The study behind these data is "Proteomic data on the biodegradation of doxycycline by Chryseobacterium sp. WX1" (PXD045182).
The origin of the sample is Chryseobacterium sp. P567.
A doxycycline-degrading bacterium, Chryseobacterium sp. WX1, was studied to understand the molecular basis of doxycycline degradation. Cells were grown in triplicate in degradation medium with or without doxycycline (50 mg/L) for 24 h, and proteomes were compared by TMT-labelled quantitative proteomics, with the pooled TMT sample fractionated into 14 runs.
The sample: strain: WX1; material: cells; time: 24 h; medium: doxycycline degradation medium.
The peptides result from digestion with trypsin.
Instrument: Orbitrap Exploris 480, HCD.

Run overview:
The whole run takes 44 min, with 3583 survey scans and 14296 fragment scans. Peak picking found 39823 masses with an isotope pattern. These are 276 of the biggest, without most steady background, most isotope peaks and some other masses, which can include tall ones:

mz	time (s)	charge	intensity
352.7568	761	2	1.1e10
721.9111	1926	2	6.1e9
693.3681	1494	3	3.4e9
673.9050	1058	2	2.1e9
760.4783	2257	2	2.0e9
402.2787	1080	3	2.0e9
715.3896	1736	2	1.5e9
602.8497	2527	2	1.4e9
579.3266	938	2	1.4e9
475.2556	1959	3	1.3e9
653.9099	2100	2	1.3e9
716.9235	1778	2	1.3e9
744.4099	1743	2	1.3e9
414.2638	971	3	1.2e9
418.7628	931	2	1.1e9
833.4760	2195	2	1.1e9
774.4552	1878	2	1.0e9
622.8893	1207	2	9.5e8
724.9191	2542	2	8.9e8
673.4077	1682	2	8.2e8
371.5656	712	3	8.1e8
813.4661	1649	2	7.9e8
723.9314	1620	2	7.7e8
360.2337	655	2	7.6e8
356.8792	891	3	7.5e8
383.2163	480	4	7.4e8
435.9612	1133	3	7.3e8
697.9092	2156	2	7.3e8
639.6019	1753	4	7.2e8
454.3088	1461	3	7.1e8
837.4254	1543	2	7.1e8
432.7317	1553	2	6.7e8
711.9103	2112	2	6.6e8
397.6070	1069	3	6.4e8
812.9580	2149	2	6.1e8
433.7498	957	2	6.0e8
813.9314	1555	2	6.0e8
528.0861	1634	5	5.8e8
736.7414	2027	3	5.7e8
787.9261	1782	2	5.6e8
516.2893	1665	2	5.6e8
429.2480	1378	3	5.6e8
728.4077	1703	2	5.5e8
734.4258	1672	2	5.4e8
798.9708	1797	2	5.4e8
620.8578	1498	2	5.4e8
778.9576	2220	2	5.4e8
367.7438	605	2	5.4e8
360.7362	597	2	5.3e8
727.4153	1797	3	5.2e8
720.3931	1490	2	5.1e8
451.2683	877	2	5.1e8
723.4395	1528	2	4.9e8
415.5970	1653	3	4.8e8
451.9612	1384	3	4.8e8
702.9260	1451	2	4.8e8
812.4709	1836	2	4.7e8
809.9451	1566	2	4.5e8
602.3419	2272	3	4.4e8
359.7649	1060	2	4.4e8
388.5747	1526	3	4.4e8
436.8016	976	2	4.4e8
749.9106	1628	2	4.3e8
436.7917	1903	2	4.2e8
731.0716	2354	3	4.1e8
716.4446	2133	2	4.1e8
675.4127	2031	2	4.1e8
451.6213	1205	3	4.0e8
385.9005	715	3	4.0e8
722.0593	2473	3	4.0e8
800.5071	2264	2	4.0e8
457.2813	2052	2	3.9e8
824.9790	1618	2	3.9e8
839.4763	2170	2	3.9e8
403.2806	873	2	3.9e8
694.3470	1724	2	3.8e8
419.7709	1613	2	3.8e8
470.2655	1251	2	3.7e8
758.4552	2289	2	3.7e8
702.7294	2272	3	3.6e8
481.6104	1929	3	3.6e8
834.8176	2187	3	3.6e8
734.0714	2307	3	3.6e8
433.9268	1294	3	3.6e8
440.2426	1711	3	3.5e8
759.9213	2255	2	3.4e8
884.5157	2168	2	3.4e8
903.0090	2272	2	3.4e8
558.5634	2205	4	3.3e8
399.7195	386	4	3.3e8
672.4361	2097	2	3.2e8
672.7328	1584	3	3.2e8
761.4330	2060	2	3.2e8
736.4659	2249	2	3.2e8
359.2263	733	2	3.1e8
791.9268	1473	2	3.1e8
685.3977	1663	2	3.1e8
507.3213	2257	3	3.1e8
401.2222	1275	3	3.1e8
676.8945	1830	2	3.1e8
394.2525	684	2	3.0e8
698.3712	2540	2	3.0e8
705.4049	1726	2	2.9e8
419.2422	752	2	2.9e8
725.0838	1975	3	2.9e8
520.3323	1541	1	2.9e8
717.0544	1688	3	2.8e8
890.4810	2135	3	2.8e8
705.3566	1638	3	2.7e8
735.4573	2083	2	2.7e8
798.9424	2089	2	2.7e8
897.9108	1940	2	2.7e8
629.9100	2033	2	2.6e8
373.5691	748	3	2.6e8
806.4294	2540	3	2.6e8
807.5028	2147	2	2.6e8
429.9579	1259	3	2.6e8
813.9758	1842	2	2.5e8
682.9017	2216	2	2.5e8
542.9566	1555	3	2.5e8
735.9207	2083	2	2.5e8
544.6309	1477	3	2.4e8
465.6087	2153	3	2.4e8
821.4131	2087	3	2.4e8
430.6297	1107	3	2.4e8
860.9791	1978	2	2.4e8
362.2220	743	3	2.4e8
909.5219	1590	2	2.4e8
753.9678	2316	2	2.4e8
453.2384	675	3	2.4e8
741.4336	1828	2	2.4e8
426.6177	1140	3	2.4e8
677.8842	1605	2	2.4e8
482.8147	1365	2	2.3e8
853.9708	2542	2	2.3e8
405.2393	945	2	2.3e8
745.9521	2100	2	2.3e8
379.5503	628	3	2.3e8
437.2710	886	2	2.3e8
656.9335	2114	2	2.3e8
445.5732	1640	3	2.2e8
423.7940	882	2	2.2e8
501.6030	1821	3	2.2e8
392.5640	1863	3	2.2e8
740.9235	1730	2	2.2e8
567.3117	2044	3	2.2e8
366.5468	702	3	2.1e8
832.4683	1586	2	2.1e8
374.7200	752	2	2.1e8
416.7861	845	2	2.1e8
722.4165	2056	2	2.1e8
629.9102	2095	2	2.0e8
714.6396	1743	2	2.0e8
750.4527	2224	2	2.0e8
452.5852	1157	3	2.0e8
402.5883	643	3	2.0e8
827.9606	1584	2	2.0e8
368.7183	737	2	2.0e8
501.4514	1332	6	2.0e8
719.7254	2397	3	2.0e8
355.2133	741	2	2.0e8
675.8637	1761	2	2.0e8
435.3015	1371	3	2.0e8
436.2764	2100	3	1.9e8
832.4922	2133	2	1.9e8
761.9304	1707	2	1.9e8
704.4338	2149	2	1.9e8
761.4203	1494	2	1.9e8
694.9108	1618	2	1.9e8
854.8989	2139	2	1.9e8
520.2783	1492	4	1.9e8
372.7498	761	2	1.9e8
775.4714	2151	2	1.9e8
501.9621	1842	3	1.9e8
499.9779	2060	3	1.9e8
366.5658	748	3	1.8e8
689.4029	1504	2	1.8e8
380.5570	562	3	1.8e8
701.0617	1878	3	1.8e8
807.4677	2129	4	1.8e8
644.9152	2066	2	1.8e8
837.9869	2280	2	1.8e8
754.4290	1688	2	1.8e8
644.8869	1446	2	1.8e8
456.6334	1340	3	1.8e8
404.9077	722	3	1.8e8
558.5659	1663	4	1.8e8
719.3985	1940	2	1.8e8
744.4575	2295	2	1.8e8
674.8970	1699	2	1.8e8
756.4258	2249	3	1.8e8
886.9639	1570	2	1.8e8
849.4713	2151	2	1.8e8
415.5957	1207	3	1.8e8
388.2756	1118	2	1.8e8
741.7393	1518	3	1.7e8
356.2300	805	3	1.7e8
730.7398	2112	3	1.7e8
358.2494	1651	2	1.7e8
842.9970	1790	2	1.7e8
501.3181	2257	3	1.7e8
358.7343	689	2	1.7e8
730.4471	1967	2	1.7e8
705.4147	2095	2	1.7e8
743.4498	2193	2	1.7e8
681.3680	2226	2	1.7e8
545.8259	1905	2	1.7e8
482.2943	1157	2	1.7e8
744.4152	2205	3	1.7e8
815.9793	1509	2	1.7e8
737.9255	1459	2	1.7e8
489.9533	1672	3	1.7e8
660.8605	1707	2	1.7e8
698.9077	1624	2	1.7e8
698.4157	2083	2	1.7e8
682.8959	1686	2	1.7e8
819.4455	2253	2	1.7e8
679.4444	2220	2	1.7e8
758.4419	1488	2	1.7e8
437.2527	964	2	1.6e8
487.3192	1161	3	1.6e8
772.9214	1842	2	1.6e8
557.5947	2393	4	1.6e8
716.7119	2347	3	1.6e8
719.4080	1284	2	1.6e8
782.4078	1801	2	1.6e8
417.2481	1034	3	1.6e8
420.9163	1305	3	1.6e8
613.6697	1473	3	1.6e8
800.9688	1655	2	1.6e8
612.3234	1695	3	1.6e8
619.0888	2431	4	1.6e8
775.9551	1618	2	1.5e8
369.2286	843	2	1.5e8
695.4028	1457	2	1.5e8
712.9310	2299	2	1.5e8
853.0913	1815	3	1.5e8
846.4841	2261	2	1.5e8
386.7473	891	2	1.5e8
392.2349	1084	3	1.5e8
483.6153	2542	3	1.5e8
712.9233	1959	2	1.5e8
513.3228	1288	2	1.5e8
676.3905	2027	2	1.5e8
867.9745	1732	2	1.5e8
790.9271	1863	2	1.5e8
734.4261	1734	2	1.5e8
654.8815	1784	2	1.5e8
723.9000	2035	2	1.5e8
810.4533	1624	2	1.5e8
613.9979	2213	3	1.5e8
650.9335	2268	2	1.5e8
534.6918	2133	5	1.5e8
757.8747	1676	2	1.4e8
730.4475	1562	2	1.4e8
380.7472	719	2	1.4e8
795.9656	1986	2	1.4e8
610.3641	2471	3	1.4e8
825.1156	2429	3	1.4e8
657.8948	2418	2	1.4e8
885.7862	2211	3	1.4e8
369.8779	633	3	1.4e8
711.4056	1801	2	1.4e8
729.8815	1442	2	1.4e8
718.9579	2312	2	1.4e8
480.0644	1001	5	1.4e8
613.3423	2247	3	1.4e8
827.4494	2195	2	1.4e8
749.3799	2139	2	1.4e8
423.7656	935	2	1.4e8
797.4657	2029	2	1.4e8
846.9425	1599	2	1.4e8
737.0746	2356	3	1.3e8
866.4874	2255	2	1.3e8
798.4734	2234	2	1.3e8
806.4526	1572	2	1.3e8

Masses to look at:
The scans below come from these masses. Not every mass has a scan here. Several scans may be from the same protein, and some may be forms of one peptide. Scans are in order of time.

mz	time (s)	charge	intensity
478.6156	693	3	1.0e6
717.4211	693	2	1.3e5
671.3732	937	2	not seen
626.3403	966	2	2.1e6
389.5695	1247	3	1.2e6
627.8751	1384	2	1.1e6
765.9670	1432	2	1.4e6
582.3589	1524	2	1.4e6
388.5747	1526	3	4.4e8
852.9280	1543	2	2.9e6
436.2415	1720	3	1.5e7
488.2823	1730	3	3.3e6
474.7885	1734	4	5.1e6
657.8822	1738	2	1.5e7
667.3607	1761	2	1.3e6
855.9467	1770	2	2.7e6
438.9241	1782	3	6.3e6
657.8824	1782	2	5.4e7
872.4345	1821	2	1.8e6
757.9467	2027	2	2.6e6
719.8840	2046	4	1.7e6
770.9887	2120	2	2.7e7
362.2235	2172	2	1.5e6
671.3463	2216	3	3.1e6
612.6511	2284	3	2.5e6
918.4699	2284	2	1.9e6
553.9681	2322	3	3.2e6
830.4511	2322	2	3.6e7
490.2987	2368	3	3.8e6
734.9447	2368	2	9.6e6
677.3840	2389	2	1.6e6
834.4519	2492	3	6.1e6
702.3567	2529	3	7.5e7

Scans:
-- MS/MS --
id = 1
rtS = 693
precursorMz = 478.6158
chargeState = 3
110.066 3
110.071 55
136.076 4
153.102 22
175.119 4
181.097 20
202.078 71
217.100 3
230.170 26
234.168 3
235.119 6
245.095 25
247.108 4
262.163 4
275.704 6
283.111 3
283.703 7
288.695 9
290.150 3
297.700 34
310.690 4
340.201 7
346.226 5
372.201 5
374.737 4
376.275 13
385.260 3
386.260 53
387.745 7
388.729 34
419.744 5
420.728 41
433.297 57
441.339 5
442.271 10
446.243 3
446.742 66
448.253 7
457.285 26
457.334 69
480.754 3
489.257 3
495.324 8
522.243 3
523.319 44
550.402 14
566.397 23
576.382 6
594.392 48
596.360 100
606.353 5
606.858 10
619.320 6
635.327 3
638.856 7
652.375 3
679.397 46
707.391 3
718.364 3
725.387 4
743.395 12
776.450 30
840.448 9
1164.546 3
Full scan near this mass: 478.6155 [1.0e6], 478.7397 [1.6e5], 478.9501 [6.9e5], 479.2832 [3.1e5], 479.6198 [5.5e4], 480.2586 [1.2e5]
Assignments:
mz,ion
376.28,y1 +K(+229.16)
433.30,y2 +G
596.36,y3 +Y
743.40,y4 +M(+15.99)
372.20,y4^2
840.45,y5 +P
420.73,y5^2
489.26,y6^2 +H
457.33,b2 +VK(+229.16)
594.39,b3 +H
297.70,b3^2
346.23,b4^2 +P
419.74,b5^2 +M(+15.99)
679.40,y4-CH4SO
725.39,y4-H2O
340.20,y4-CH4SO^2
776.45,y5-CH4SO
388.73,y5-CH4SO^2
576.38,b3-H2O
288.70,b3-H2O^2
566.40,a3
457.29,precursor-CH4SO^3
217.10,internal PM(+15.99)-CO
235.12,internal HP
245.10,internal PM(+15.99)
495.32,internal K(+229.16)H
110.07,Imm-H
136.08,Imm-Y
230.17,intact tag
Match: VK(+229.16)HPM(+15.99)YGK(+229.16)
Certainty: 0.99
Other candidates: nothing close

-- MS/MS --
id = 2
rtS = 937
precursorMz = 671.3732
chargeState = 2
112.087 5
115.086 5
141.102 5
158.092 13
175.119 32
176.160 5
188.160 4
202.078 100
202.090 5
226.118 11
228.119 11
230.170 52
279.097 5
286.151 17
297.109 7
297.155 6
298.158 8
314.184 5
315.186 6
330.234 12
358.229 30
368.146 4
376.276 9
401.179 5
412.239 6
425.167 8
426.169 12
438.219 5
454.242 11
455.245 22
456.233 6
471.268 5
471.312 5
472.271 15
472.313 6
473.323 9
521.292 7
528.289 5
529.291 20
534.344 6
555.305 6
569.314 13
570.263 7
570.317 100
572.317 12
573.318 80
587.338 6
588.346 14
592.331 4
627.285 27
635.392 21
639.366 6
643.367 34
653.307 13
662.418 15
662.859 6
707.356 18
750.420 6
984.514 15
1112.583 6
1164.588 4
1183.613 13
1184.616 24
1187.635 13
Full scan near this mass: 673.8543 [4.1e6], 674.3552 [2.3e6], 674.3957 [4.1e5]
Assignments:
mz,ion
376.28,y1 +K(+229.16)
534.34,y3 +GT
635.39,y4 +T
750.42,y5 +D
984.51,y7 +YA
358.23,b1 +(+229.16)-Q
521.29,b2 +Y
592.33,b3 +A
707.36,b4 +D
330.23,a1
662.86,precursor-NH3^2
230.17,intact tag
Match: (+229.16)-QYADTGTK(+229.16)
Certainty: 0.85
Other candidates: nothing close

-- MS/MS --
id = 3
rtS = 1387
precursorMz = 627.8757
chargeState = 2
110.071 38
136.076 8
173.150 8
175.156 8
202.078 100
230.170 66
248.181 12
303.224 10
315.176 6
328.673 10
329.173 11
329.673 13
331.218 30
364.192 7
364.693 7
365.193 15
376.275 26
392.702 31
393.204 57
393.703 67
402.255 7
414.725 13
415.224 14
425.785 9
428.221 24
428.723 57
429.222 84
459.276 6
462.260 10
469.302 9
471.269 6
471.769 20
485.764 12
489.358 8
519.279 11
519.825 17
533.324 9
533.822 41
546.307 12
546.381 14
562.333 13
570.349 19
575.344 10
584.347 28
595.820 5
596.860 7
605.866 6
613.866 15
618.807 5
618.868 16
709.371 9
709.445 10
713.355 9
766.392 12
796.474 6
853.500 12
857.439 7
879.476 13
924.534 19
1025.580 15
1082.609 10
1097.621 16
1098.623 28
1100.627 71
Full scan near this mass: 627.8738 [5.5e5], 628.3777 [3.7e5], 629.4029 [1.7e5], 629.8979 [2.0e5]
Assignments:
mz,ion
376.28,y1 +K(+229.16)
489.36,y2 +L
546.38,y3 +G
709.45,y4 +Y
796.47,y5 +S
853.50,y6 +G
924.53,y7 +A
331.22,b1 +(+229.16)-T
402.26,b2 +A
459.28,b3 +G
546.31,b4 +S
709.37,b5 +Y
766.39,b6 +G
879.48,b7 +L
303.22,a1
618.87,precursor-H2O^2
136.08,Imm-Y
230.17,intact tag
Match: (+229.16)-TAGSYGLK(+229.16)
Certainty: 0.99
Other candidates: nothing close

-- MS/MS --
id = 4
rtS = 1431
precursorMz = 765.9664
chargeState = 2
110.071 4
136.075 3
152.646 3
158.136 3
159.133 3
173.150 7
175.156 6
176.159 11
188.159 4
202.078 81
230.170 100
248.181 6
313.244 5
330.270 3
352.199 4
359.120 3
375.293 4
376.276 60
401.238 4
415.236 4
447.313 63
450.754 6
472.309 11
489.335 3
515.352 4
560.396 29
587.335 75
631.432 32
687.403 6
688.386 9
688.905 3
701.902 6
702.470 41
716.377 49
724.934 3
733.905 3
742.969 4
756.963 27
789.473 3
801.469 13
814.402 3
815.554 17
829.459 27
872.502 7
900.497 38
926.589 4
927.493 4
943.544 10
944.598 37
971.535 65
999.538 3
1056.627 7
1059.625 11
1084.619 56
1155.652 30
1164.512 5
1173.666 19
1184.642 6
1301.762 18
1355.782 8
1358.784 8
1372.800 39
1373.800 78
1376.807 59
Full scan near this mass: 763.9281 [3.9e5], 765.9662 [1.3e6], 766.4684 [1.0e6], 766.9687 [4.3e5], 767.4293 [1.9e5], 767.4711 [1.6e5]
Assignments:
mz,ion
376.28,y1 +K(+229.16)
447.31,y2 +A
560.40,y3 +I
631.43,y4 +A
702.47,y5 +A
815.55,y6 +I
944.60,y7 +E
1059.63,y8 +D
1173.67,y9 +N
472.31,b2 +K(+229.16)N
587.34,b3 +D
716.38,b4 +E
829.46,b5 +I
415.24,b5^2
900.50,b6 +A
450.75,b6^2
971.54,b7 +A
1084.62,b8 +I
1155.65,b9 +A
926.59,y7-H2O
330.27,a1
688.39,a4
801.47,a5
872.50,a6
943.54,a7
1056.63,a8
756.96,precursor-H2O^2
359.12,internal NDE
230.17,intact tag
Match: K(+229.16)NDEIAAIAK(+229.16)
Certainty: 0.90
Other candidates: (+229.16)-KNDEIAAIAK(+229.16), probability 0.10
The site of the modification is ambiguous.

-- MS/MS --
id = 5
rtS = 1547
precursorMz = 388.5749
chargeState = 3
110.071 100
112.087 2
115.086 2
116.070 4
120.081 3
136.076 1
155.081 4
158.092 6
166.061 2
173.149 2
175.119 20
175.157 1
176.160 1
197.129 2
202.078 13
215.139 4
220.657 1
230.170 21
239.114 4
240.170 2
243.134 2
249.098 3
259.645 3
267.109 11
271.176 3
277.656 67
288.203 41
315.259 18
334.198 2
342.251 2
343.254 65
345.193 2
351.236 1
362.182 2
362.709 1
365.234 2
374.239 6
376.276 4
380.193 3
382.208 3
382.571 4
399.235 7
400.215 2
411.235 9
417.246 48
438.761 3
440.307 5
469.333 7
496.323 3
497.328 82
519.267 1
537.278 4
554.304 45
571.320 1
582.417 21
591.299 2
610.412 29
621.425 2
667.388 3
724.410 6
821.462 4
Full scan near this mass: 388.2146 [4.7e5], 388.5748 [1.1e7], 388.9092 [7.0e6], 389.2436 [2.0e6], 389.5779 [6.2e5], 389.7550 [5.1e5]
Assignments:
mz,ion
175.12,y1 +R
288.20,y2 +I
417.25,y3 +E
554.30,y4 +H
277.66,y4^2
667.39,y5 +I
334.20,y5^2
724.41,y6 +G
362.71,y6^2
821.46,y7 +P
411.24,y7^2
343.25,b1 +(+229.16)-I
440.31,b2 +P
497.33,b3 +G
610.41,b4 +I
374.24,b5^2 +H
438.76,b6^2 +E
158.09,y1-NH3
271.18,y2-NH3
399.24,y3-H2O
400.22,y3-NH3
537.28,y4-NH3
365.23,b5-H2O^2
315.26,a1
469.33,a3
582.42,a4
382.57,precursor-H2O^3
155.08,internal PG
215.14,internal EI-CO
239.11,internal HE-CO
243.13,internal EI
249.10,internal HE-H2O
267.11,internal HE
362.18,internal IHE-H2O
380.19,internal IHE
110.07,Imm-H
112.09,Imm-R-NH3
230.17,intact tag
Match: (+229.16)-IPGIHEIR
Certainty: 0.99
Other candidates: nothing close

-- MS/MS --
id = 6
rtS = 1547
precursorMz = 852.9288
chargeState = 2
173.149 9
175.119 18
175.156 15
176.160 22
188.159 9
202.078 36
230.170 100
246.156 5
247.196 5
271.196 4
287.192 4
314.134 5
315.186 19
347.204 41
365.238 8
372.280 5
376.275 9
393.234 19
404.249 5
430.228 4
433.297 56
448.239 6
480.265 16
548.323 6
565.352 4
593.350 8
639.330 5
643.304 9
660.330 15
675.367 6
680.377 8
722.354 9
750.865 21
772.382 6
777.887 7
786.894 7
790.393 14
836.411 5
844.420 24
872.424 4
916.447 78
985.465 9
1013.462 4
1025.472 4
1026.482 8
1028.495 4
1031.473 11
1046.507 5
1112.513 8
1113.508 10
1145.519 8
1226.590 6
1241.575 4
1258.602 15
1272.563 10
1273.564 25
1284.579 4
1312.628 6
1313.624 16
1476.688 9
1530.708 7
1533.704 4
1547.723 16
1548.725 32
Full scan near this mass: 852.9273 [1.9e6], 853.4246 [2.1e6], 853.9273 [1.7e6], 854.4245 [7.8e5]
Assignments:
mz,ion
376.28,y1 +K(+229.16)
433.30,y2 +G
548.32,y3 +N(+0.98)
1025.47,y8
1112.51,y9 +S
1312.63,y11 +SL
393.23,b1 +(+229.16)-Y
480.27,b2 +S
593.35,b3 +L
680.38,b4 +S
1026.48,b8
1272.56,b10 +MN(+0.98)
836.41,y6-NH3
365.24,a1
565.35,a3
844.42,precursor-NH3^2
230.17,intact tag
1113.51,y9 iso1
Match: (+229.16)-YSLSGDSSMN(+0.98)GK(+229.16)
Certainty: 0.99
Other candidates: nothing close

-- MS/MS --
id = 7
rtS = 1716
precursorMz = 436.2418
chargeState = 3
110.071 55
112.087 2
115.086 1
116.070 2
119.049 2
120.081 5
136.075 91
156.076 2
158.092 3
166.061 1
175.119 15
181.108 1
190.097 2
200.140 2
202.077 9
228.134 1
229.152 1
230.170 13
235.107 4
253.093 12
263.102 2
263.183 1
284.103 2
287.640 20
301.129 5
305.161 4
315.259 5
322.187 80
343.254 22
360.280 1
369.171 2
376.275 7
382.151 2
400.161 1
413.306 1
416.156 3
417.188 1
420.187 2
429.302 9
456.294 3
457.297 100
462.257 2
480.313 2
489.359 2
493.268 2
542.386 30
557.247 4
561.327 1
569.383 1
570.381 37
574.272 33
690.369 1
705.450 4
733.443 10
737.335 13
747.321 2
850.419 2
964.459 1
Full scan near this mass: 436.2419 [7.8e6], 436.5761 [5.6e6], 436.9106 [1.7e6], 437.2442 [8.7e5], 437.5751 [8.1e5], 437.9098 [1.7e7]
Assignments:
mz,ion
175.12,y1 +R
322.19,y2 +F
574.27,y4 +HD
287.64,y4^2
737.34,y5 +Y
369.17,y5^2
850.42,y6 +I
964.46,y7 +N
343.25,b1 +(+229.16)-L
457.30,b2 +N
570.38,b3 +I
733.44,b4 +Y
493.27,b6^2 +HD
158.09,y1-NH3
305.16,y2-NH3
420.19,y3-NH3
557.25,y4-NH3
315.26,a1
429.30,a2
542.39,a3
705.45,a4
200.14,internal NI-CO
228.13,internal NI
235.11,internal DF-CO
253.09,internal HD
263.10,internal DF
301.13,internal YH
400.16,internal HDF
416.16,internal YHD
110.07,Imm-H
112.09,Imm-R-NH3
120.08,Imm-F
136.08,Imm-Y
230.17,intact tag
Match: (+229.16)-LNIYHDFR
Certainty: 0.99
Other candidates: nothing close

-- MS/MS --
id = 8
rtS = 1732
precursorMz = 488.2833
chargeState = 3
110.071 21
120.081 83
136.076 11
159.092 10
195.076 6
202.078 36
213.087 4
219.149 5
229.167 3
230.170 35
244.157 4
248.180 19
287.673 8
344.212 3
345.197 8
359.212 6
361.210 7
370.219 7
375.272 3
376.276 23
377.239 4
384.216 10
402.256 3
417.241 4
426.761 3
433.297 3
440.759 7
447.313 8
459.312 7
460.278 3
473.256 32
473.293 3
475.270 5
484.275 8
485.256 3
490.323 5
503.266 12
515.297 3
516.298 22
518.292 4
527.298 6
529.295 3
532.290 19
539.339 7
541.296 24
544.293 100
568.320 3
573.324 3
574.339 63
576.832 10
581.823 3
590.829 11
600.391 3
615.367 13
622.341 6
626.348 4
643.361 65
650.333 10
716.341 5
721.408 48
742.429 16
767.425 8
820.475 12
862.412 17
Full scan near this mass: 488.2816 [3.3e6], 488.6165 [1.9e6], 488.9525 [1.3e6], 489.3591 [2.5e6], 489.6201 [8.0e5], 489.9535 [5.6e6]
Assignments:
mz,ion
376.28,y1 +K(+229.16)
459.31,y2 +T(-18.01)
574.34,y3 +D
287.67,y3^2
721.41,y4 +F
361.21,y4^2
820.48,y5 +V
460.28,y6^2 +V
359.21,b1 +(+229.16)-E
473.26,b2 +N
544.29,b3 +A
643.36,b4 +V
742.43,b5 +V
516.30,a3
615.37,a4
120.08,Imm-F
230.17,intact tag
Match: (+229.16)-ENAVVFDT(-18.01)K(+229.16)
Certainty: 0.75
Other candidates: (+229.16)-ENAVVFD(-18.01)TK(+229.16), probability 0.10
The site of the modification is ambiguous.

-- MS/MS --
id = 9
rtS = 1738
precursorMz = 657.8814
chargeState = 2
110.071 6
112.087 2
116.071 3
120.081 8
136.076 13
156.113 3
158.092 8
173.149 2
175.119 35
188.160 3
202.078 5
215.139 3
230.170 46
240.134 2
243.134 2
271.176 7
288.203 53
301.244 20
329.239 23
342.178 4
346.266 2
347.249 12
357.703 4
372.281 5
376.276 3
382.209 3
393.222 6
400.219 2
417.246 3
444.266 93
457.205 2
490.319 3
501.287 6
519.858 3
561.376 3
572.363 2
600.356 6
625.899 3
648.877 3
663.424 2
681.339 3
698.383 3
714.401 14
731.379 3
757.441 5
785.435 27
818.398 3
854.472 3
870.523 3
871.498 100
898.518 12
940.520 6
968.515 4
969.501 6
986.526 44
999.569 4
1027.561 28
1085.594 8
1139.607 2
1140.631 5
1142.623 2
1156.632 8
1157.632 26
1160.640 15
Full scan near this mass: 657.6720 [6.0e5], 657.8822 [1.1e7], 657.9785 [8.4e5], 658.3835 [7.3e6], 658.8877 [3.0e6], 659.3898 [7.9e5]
Assignments:
mz,ion
175.12,y1 +R
288.20,y2 +I
417.25,y3 +E
871.50,y8
986.53,y9 +N(+0.98)
329.24,b1 +(+229.16)-V
444.27,b2 +N(+0.98)
501.29,b3 +G
600.36,b4 +V
714.40,b5 +N
785.44,b6 +A
898.52,b7 +I
1027.56,b8 +E
158.09,y1-NH3
271.18,y2-NH3
400.22,y3-NH3
698.38,y6-NH3
854.47,y8-NH3
968.52,y9-H2O
969.50,y9-NH3
301.24,a1
572.36,a4
757.44,a6
870.52,a7
999.57,a8
648.88,precursor-H2O^2
215.14,internal IE-CO
243.13,internal IE
342.18,internal GVNA
112.09,Imm-R-NH3
230.17,intact tag
Match: (+229.16)-VN(+0.98)GVNAIEIR
Certainty: 0.99
Other candidates: nothing close

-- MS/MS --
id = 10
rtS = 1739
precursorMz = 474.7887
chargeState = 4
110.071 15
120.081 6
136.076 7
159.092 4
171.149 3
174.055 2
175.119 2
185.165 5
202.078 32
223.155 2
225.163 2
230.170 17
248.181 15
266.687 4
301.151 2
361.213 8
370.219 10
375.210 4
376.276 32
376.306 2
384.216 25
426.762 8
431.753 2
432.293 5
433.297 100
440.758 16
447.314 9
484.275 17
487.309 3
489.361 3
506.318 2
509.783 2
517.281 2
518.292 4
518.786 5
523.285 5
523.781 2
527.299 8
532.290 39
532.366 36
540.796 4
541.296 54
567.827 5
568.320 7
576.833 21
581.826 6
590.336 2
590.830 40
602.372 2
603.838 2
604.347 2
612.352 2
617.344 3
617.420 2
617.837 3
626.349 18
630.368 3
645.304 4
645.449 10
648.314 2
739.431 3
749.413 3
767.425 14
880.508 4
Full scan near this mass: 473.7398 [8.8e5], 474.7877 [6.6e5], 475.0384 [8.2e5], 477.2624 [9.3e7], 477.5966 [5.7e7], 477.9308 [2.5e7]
Assignments:
mz,ion
376.28,y1 +K(+229.16)
433.30,y2 +G
532.37,y3 +V
266.69,y3^2
645.45,y4 +L
517.28,b3 +(+229.16)-EAS
630.37,b4 +I
767.43,b5 +H
384.22,b5^2
880.51,b6 +I
440.76,b6^2
484.28,b7^2 +S
541.30,b8^2 +N
590.83,b9^2 +V
626.35,b10^2 +A
612.35,b4-H2O
749.41,b5-H2O
375.21,b5-H2O^2
431.75,b6-H2O^2
532.29,b8-H2O^2
581.83,b9-H2O^2
617.34,b10-H2O^2
617.84,b10-NH3^2
602.37,a4
739.43,a5
301.15,internal SNV
110.07,Imm-H
230.17,intact tag
Match: (+229.16)-EASIHISNVALVGK(+229.16)
Certainty: 0.99
Other candidates: nothing close

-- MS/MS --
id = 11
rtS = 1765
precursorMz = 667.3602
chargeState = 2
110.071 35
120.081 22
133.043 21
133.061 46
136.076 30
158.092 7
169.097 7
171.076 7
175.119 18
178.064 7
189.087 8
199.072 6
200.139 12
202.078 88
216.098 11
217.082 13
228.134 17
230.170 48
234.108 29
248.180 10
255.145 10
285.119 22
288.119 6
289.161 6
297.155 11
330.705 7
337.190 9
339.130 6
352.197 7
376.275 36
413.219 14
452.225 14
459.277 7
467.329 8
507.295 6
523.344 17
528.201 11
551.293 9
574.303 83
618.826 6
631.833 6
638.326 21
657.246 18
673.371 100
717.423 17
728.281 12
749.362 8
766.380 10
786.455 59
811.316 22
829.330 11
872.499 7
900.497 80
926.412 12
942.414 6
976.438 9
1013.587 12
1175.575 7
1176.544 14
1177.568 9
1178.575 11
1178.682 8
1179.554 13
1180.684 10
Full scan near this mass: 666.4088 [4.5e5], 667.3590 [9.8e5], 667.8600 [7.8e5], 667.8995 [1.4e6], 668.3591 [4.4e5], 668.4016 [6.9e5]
Assignments:
mz,ion
133.06,y1 +N
234.11,y2 +T
459.28,b2 +(+229.16)-TQ
574.30,b3 +D
673.37,b4 +V
786.46,b5 +I
900.50,b6 +N
1013.59,b7 +I
216.10,y2-H2O
217.08,y2-NH3
872.50,a6
230.17,intact tag
Match: (+229.16)-TQDVINISTN
Certainty: 0.50
Other candidates: (+229.16)-TQDVINLSTN, probability 0.50
Leucine and isoleucine cannot be told apart here.

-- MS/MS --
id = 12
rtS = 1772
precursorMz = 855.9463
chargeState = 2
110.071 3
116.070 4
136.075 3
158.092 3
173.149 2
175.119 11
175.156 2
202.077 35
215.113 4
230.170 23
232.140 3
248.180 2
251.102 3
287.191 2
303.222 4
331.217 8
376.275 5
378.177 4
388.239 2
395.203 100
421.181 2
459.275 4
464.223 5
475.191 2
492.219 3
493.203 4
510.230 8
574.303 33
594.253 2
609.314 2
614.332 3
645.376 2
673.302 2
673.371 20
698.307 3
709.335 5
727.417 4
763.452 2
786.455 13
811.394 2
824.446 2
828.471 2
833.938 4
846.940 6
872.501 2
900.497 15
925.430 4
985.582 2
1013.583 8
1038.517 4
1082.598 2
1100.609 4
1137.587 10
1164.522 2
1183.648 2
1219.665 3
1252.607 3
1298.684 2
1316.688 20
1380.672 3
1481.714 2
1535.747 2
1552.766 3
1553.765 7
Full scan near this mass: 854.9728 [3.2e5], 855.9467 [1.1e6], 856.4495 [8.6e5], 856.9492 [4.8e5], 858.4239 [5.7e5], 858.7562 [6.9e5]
Assignments:
mz,ion
175.12,y1 +R
232.14,y2 +G
395.20,y3 +Y
510.23,y4 +N(+0.98)
698.31,y6 +ST
811.39,y7 +I
925.43,y8 +N
1038.52,y9 +I
1137.59,y10 +V
1252.61,y11 +D
1380.67,y12 +Q
331.22,b1 +(+229.16)-T
459.28,b2 +Q
574.30,b3 +D
673.37,b4 +V
786.46,b5 +I
900.50,b6 +N
1013.58,b7 +I
1100.61,b8 +S
1316.69,b10 +TN(+0.98)
158.09,y1-NH3
215.11,y2-NH3
378.18,y3-NH3
492.22,y4-H2O
493.20,y4-NH3
594.25,y5-NH3
1082.60,b8-H2O
1183.65,b9-H2O
1298.68,b10-H2O
303.22,a1
645.38,a4
872.50,a6
985.58,a7
846.94,precursor-H2O^2
136.08,Imm-Y
230.17,intact tag
Match: (+229.16)-TQDVINISTN(+0.98)YGR
Certainty: 0.50
Other candidates: (+229.16)-TQDVINLSTN(+0.98)YGR, probability 0.50
Leucine and isoleucine cannot be told apart here.

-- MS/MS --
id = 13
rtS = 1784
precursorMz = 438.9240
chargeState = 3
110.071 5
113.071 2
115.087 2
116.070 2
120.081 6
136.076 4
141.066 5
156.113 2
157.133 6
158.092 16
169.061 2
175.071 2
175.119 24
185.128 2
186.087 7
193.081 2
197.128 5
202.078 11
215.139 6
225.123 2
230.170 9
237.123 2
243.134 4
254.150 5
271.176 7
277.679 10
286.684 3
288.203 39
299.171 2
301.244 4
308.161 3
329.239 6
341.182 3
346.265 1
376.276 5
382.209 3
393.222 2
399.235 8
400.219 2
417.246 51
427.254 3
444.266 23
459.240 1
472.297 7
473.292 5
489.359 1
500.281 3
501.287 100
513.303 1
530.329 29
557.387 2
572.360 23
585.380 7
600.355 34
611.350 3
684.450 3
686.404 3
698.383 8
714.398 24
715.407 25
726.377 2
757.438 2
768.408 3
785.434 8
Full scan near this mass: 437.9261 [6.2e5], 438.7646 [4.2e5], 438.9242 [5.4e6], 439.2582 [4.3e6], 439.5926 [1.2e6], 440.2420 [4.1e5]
Same neutral mass as scan 9, at another charge. The peaks in common include scan 9's b2, b3, b4, b5, b6, y1, y2 and y3.
Assignments:
mz,ion
175.12,y1 +R
288.20,y2 +I
417.25,y3 +E
530.33,y4 +I
715.41,y6 +NA
329.24,b1 +(+229.16)-V
444.27,b2 +N(+0.98)
501.29,b3 +G
600.36,b4 +V
714.40,b5 +N
785.43,b6 +A
158.09,y1-NH3
271.18,y2-NH3
399.24,y3-H2O
400.22,y3-NH3
513.30,y4-NH3
698.38,y6-NH3
768.41,b6-NH3
301.24,a1
473.29,a3
572.36,a4
686.40,a5
757.44,a6
157.13,internal AI-CO
185.13,internal AI
186.09,internal NA
215.14,internal IE-CO
225.12,internal IE-H2O
243.13,internal IE
299.17,internal NAI
427.25,internal AIEI
230.17,intact tag
Match: (+229.16)-VN(+0.98)GVNAIEIR
Certainty: 0.99
Other candidates: nothing close

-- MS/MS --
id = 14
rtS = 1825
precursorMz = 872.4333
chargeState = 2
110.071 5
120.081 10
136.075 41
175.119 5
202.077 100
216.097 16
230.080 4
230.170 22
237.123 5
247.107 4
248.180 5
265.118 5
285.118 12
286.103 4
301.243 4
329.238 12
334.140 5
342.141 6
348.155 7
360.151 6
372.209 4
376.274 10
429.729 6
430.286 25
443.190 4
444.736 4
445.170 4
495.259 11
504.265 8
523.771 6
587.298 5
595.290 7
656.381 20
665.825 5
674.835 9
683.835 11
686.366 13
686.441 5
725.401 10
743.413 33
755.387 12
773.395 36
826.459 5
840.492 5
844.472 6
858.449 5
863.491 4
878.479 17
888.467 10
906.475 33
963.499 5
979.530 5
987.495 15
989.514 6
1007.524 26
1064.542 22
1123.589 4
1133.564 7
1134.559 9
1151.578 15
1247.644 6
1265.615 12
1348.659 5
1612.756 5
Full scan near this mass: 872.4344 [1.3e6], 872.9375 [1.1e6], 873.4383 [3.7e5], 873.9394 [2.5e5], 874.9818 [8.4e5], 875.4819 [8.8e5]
Assignments: nothing assigned
Match: not identified

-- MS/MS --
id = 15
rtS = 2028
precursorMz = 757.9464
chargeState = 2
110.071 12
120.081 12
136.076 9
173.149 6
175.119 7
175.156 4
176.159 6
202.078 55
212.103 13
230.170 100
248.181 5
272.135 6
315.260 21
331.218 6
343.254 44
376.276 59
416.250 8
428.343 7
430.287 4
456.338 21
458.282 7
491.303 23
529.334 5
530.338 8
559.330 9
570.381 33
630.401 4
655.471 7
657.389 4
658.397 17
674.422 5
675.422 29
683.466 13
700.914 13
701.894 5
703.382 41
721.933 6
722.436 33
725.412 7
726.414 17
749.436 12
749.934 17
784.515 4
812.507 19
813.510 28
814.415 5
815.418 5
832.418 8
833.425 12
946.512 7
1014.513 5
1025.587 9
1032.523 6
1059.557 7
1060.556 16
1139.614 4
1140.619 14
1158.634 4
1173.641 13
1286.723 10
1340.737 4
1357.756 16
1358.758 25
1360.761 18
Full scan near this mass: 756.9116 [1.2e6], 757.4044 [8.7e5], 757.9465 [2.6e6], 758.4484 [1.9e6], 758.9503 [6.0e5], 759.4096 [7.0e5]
Assignments:
mz,ion
376.28,y1 +K(+229.16)
491.30,y2 +D
703.38,y4 +PD
832.42,y5 +E
1059.56,y7 +NI
343.25,b1 +(+229.16)-L
456.34,b2 +I
570.38,b3 +N
683.47,b4 +I
812.51,b5 +E
1139.61,b8 +PDD
814.42,y5-H2O
315.26,a1
428.34,a2
655.47,a4
784.52,a5
749.44,precursor-NH3^2
230.17,intact tag
749.93,precursor-NH3^2 iso1
Match: (+229.16)-LINIEPDDK(+229.16)
Certainty: 0.99
Other candidates: nothing close

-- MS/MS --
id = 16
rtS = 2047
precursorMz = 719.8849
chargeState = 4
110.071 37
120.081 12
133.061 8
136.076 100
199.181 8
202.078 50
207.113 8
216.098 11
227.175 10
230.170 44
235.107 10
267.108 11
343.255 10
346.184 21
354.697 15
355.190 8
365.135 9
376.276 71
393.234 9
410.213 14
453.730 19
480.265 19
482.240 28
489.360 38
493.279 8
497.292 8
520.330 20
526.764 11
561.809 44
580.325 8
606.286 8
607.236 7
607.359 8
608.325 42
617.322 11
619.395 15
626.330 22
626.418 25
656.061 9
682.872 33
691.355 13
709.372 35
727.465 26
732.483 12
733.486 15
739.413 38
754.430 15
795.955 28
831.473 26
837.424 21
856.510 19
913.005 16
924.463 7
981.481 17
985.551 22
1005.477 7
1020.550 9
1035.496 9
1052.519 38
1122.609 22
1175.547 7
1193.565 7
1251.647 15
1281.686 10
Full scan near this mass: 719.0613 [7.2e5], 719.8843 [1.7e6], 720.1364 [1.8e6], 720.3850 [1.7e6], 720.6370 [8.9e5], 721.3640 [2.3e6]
Assignments:
mz,ion
376.28,y1 +K(+229.16)
489.36,y2 +I
626.42,y3 +H
727.47,y4 +T
856.51,y5 +E
985.55,y6 +E
493.28,y6^2
1122.61,y7 +H
561.81,y7^2
1251.65,y8 +E
626.33,y8^2
682.87,y9^2 +L
739.41,y10^2 +L
795.96,y11^2 +L
831.47,y12^2 +A
913.01,y13^2 +Y
1020.55,y16^2 +SGA
393.23,b1 +(+229.16)-Y
480.27,b2 +S
608.33,b3 +Q
709.37,b4 +T
837.42,b5 +Q
924.46,b6 +S
981.48,b7 +G
1052.52,b8 +A
617.32,y8-H2O^2
691.36,b4-H2O
1035.50,b8-NH3
580.33,a3
199.18,internal LL-CO
207.11,internal AY-CO
216.10,internal SQ
227.18,internal LL
235.11,internal AY
267.11,internal EH
110.07,Imm-H
136.08,Imm-Y
230.17,intact tag
Match: (+229.16)-YSQTQSGAYALLLEHEETHIK(+229.16)
Certainty: 0.99
Other candidates: nothing close

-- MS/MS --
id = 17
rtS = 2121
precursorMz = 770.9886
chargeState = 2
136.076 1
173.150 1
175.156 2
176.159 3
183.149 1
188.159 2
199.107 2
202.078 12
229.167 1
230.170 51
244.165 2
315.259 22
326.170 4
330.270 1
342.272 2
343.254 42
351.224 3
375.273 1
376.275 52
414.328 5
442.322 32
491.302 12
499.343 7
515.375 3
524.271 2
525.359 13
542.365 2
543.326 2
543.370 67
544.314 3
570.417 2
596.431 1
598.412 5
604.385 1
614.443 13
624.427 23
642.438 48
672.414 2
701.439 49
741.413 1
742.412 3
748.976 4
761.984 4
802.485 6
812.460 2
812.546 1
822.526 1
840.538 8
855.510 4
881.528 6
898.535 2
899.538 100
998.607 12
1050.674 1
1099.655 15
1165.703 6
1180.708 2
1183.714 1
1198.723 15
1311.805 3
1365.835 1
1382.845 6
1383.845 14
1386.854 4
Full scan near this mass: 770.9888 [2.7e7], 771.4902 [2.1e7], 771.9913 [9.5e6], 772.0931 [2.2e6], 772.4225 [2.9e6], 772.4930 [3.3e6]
Assignments:
mz,ion
376.28,y1 +K(+229.16)
491.30,y2 +D
604.39,y3 +I
701.44,y4 +P
802.49,y5 +T
899.54,y6 +P
998.61,y7 +V
1099.66,y8 +T
1198.72,y9 +V
343.25,b1 +(+229.16)-I
442.32,b2 +V
543.37,b3 +T
642.44,b4 +V
840.54,b6 +PT
1050.67,b8 +PI
1165.70,b9 +D
881.53,y6-H2O
1180.71,y9-H2O
525.36,b3-H2O
624.43,b4-H2O
822.53,b6-H2O
315.26,a1
414.33,a2
515.38,a3
614.44,a4
812.55,a6
761.98,precursor-H2O^2
199.11,internal PT
326.17,internal PID
524.27,internal PTPID
230.17,intact tag
Match: (+229.16)-IVTVPTPIDK(+229.16)
Certainty: 0.99
Other candidates: nothing close

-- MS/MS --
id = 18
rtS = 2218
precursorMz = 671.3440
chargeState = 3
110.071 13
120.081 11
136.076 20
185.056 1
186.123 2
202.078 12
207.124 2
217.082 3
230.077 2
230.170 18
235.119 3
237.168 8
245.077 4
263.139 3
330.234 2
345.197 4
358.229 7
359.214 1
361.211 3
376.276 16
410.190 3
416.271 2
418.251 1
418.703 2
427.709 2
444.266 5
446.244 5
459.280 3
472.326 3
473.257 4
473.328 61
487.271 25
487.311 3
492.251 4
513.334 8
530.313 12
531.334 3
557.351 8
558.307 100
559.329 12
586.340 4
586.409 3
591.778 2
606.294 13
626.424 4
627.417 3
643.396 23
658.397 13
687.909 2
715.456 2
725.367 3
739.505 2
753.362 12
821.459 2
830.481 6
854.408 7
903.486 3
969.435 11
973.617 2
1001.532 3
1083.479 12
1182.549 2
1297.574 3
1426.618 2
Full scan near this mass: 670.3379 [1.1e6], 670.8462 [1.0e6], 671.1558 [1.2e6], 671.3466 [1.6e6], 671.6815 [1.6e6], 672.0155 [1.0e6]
Assignments:
mz,ion
376.28,y1 +K(+229.16)
473.33,y2 +P
237.17,y2^2
586.41,y3 +I
715.46,y4 +E
358.23,y4^2
830.48,y5 +D
361.21,b1 +(+229.16)-M
492.25,b2 +M
606.29,b3 +N
753.36,b4 +F
854.41,b5 +T
969.44,b6 +D
1083.48,b7 +N
1182.55,b8 +V
1297.57,b9 +D
1426.62,b10 +E
725.37,a4
120.08,Imm-F
230.17,intact tag
Match: (+229.16)-MMNFTDNVDEIPK(+229.16)
Certainty: 0.99
Other candidates: nothing close

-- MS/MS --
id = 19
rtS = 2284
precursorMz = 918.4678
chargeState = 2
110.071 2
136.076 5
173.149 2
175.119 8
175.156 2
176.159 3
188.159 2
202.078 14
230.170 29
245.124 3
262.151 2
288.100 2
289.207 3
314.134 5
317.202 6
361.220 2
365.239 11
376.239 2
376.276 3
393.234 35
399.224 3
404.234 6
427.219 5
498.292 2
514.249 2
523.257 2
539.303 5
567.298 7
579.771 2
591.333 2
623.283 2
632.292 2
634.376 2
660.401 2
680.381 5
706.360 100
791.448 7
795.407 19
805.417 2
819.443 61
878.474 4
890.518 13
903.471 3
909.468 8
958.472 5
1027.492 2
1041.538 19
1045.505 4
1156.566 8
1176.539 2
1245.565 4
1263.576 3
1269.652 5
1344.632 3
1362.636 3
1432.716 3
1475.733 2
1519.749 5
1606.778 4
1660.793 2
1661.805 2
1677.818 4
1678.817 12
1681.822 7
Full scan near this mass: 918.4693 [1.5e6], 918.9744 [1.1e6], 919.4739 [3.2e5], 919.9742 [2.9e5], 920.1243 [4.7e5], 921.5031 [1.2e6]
Assignments:
mz,ion
175.12,y1 +R
262.15,y2 +S
361.22,y3 +V
660.40,y6 +SVI
791.45,y7 +M
878.47,y8 +S
1041.54,y9 +Y
1156.57,y10 +D
1269.65,y11 +I
1432.72,y12 +Y
1519.75,y13 +S
317.20,b1 +(+229.16)-S
404.23,b2 +S
567.30,b3 +Y
680.38,b4 +I
795.41,b5 +D
958.47,b6 +Y
1045.51,b7 +S
1176.54,b8 +M
1263.58,b9 +S
1362.64,b10 +V
1475.73,b11 +I
245.12,y2-NH3
1027.49,b7-H2O
1245.57,b9-H2O
1344.63,b10-H2O
289.21,a1
376.24,a2
539.30,a3
909.47,precursor-H2O^2
136.08,Imm-Y
230.17,intact tag
Match: (+229.16)-SSYIDYSMSVIVSR
Certainty: 0.90
Other candidates: nothing close

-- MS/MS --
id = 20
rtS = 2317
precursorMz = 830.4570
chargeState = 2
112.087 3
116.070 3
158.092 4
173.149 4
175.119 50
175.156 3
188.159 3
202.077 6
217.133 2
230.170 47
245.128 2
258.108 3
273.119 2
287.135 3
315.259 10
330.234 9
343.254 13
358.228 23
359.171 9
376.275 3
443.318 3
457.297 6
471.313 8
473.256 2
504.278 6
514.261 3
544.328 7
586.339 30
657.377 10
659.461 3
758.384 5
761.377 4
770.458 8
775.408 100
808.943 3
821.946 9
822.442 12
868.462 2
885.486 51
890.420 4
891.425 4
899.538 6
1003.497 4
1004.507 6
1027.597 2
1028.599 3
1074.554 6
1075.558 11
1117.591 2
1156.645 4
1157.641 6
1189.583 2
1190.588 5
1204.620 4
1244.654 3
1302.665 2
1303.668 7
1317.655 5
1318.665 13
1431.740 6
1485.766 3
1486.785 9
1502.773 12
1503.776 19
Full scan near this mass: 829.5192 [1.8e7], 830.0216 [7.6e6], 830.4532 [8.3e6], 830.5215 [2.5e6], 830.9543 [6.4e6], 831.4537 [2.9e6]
Assignments:
mz,ion
175.12,y1 +R
504.28,y4 +LTD
761.38,y6 +QE
890.42,y7 +E
1003.50,y8 +L
1317.66,y11 +NSI
343.25,b1 +(+229.16)-I
457.30,b2 +N
544.33,b3 +S
899.54,b6 +ILE
1027.60,b7 +Q
1156.65,b8 +E
158.09,y1-NH3
273.12,y2-NH3
315.26,a1
821.95,precursor-NH3^2
112.09,Imm-R-NH3
230.17,intact tag
822.44,precursor-NH3^2 iso1
891.43,y7 iso1
1028.60,b7 iso1
Match: (+229.16)-INSILEQELTDR
Certainty: 0.99
Other candidates: nothing close

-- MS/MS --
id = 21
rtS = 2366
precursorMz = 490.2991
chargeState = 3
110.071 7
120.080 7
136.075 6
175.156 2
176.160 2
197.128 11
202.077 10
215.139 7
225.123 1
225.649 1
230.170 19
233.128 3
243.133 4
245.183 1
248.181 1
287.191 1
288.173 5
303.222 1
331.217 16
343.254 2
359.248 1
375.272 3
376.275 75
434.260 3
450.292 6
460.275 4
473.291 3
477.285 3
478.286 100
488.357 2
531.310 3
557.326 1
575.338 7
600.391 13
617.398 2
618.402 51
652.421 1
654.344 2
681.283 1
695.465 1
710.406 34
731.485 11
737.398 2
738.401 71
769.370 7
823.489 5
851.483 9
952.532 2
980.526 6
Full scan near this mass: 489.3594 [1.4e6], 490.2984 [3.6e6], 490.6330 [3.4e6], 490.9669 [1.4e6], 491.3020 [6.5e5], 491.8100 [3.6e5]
Assignments:
mz,ion
376.28,y1 +K(+229.16)
245.18,y2^2 +I
618.40,y3 +E
731.49,y4 +I
331.22,b1 +(+229.16)-T
478.29,b2 +F
575.34,b3 +P
738.40,b4 +Y
851.48,b5 +I
980.53,b6 +E
359.25,y1-NH3
600.39,y3-H2O
460.28,b2-H2O
557.33,b3-H2O
303.22,a1
450.29,a2
710.41,a4
823.49,a5
952.53,a6
215.14,internal IE-CO
225.12,internal IE-H2O
243.13,internal IE
120.08,Imm-F
136.08,Imm-Y
230.17,intact tag
Match: (+229.16)-TFPYIEIK(+229.16)
Certainty: 0.99
Other candidates: nothing close

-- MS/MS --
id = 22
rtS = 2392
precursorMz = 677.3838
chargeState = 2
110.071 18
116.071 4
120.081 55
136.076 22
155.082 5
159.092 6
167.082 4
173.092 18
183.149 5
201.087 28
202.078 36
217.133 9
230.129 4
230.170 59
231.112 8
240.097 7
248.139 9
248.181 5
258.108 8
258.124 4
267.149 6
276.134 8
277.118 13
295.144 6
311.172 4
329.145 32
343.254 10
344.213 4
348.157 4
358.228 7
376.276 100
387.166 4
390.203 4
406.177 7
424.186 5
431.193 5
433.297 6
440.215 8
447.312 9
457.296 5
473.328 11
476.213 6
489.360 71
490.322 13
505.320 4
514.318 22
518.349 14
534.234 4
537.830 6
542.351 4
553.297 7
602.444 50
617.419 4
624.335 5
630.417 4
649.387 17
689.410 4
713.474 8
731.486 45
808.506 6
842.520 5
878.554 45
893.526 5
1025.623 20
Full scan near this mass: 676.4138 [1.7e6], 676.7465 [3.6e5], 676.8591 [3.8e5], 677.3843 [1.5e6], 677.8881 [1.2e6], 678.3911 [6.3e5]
Assignments:
mz,ion
376.28,y1 +K(+229.16)
489.36,y2 +L
602.44,y3 +L
731.49,y4 +E
878.55,y5 +F
1025.62,y6 +F
201.09,b2 +AE
329.15,b3 +Q
476.21,b4 +F
713.47,y4-H2O
173.09,a2
240.10,internal EQ-H2O
248.14,internal QF-CO
258.11,internal EQ
267.15,internal FF-CO
276.13,internal QF
277.12,internal FE
295.14,internal FF
390.20,internal FEL
406.18,internal FFE-H2O
424.19,internal FFE
120.08,Imm-F
230.17,intact tag
Match: AEQFFELLK(+229.16)
Certainty: 0.99
Other candidates: nothing close

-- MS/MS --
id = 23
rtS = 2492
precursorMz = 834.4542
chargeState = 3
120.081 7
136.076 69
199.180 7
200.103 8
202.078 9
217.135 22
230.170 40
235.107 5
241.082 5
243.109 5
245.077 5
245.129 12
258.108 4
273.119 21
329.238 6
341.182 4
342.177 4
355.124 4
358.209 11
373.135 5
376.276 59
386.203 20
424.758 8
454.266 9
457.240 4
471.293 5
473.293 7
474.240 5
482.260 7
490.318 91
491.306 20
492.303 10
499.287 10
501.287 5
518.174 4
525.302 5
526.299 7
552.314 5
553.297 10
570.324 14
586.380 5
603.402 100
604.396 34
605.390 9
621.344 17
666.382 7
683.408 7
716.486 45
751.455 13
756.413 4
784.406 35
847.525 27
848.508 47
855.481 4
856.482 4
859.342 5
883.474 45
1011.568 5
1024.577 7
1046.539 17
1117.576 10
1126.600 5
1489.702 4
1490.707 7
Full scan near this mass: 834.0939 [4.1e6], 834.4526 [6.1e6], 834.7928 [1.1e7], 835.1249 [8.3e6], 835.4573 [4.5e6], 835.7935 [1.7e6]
Assignments:
mz,ion
376.28,y1 +K(+229.16)
490.32,y2 +N
603.40,y3 +I
716.49,y4 +I
847.53,y5 +M
273.12,b3 +TGN
386.20,b4 +L
499.29,b5 +I
570.32,b6 +A
683.41,b7 +I
1024.58,b10 +QNV
473.29,y2-NH3
586.38,y3-NH3
482.26,b5-NH3
552.31,b6-H2O
553.30,b6-NH3
666.38,b7-NH3
358.21,a4
471.29,a5
217.14,internal LM-CO
243.11,internal QN
245.08,internal DE
245.13,internal LM
342.18,internal QNV
230.17,intact tag
Match: TGNLIAIQNVTDEDGLMIINK(+229.16)
Certainty: 0.99
Other candidates: nothing close

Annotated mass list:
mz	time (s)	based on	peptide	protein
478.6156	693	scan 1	VK(+229.16)HPM(+15.99)YGK(+229.16)	rpsQ
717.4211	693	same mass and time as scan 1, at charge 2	VK(+229.16)HPM(+15.99)YGK(+229.16)	rpsQ
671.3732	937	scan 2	(+229.16)-QYADTGTK(+229.16)	sufB
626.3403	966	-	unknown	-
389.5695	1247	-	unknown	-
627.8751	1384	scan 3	(+229.16)-TAGSYGLK(+229.16)	a variant or close relative of DUF3078 domain-containing protein (A0AAD0Z1H8)
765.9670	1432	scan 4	K(+229.16)NDEIAAIAK(+229.16) (site uncertain)	gyrA
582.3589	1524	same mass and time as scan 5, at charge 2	(+229.16)-IPGIHEIR	gyrA
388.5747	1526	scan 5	(+229.16)-IPGIHEIR	gyrA
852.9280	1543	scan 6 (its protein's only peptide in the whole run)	(+229.16)-YSLSGDSSMN(+0.98)GK(+229.16)	TerD family protein (A0A411DJW9) (rests on one peptide)
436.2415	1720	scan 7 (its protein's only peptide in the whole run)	(+229.16)-LNIYHDFR	Insulinase family protein (A0A411DN86) (rests on one peptide)
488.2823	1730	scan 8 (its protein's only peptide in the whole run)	(+229.16)-ENAVVFDT(-18.01)K(+229.16) (site uncertain)	Nucleotide sugar dehydrogenase (A0A411DJQ3) (rests on one peptide)
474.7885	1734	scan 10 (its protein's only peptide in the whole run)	(+229.16)-EASIHISNVALVGK(+229.16)	rplX (rests on one peptide)
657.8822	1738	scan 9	(+229.16)-VN(+0.98)GVNAIEIR	gyrA
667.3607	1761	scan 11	(+229.16)-TQDVINISTN (I or L uncertain)	DUF3078 domain-containing protein (A0AAD0Z1H8)
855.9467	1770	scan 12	(+229.16)-TQDVINISTN(+0.98)YGR (I or L uncertain)	DUF3078 domain-containing protein (A0AAD0Z1H8)
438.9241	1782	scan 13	(+229.16)-VN(+0.98)GVNAIEIR	gyrA
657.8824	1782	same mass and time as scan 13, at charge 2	(+229.16)-VN(+0.98)GVNAIEIR	gyrA
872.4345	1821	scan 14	unknown	-
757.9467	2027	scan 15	(+229.16)-LINIEPDDK(+229.16)	gyrA
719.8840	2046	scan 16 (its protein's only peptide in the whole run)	(+229.16)-YSQTQSGAYALLLEHEETHIK(+229.16)	Bifunctional nuclease family protein (A0AAD1DTR3) (rests on one peptide)
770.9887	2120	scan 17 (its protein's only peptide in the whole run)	(+229.16)-IVTVPTPIDK(+229.16)	Nucleotide sugar dehydrogenase (A0A411DJQ3) (rests on one peptide)
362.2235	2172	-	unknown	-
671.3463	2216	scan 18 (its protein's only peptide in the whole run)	(+229.16)-MMNFTDNVDEIPK(+229.16)	Ubiquinone biosynthesis protein (A0A0N0IXM5) (rests on one peptide)
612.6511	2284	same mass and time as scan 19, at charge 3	(+229.16)-SSYIDYSMSVIVSR	gyrA
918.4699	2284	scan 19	(+229.16)-SSYIDYSMSVIVSR	gyrA
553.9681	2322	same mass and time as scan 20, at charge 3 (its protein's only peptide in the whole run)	(+229.16)-INSILEQELTDR	SPFH domain-containing protein (A0A5R9PM51) (rests on one peptide)
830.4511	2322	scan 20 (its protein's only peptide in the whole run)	(+229.16)-INSILEQELTDR	SPFH domain-containing protein (A0A5R9PM51) (rests on one peptide)
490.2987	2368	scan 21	(+229.16)-TFPYIEIK(+229.16)	sufB
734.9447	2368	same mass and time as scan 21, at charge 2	(+229.16)-TFPYIEIK(+229.16)	sufB
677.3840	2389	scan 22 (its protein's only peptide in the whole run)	AEQFFELLK(+229.16)	Uncharacterized protein (A0AAD0YZF5) (rests on one peptide)
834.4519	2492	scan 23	TGNLIAIQNVTDEDGLMIINK(+229.16)	gyrA
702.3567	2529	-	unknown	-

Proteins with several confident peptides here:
- Scans 2 and 21: 2 peptides of Fe-S cluster assembly protein SufB (sufB, A0A411DRQ0, Chryseobacterium indologenes). These scans cover residues 340-347 and 405-412 of its 482 residues.
- Scans 3, 11 and 12: 3 peptides of DUF3078 domain-containing protein (EG352_15645, A0AAD0Z1H8, Chryseobacterium indologenes) or of its close relatives.
- Scans 4, 5, 9, 13, 15, 19 and 23: 6 peptides of DNA gyrase subunit A (gyrA, A0A411DIH4, Chryseobacterium indologenes). These scans cover residues 19-32, 284-291, 589-597, 640-649, 754-774 and 803-812 of its 864 residues.
- Scans 8 and 17: 2 peptides of Nucleotide sugar dehydrogenase (EU348_05100, A0A411DJQ3, Chryseobacterium indologenes). These scans cover residues 89-98 and 411-419 of its 431 residues.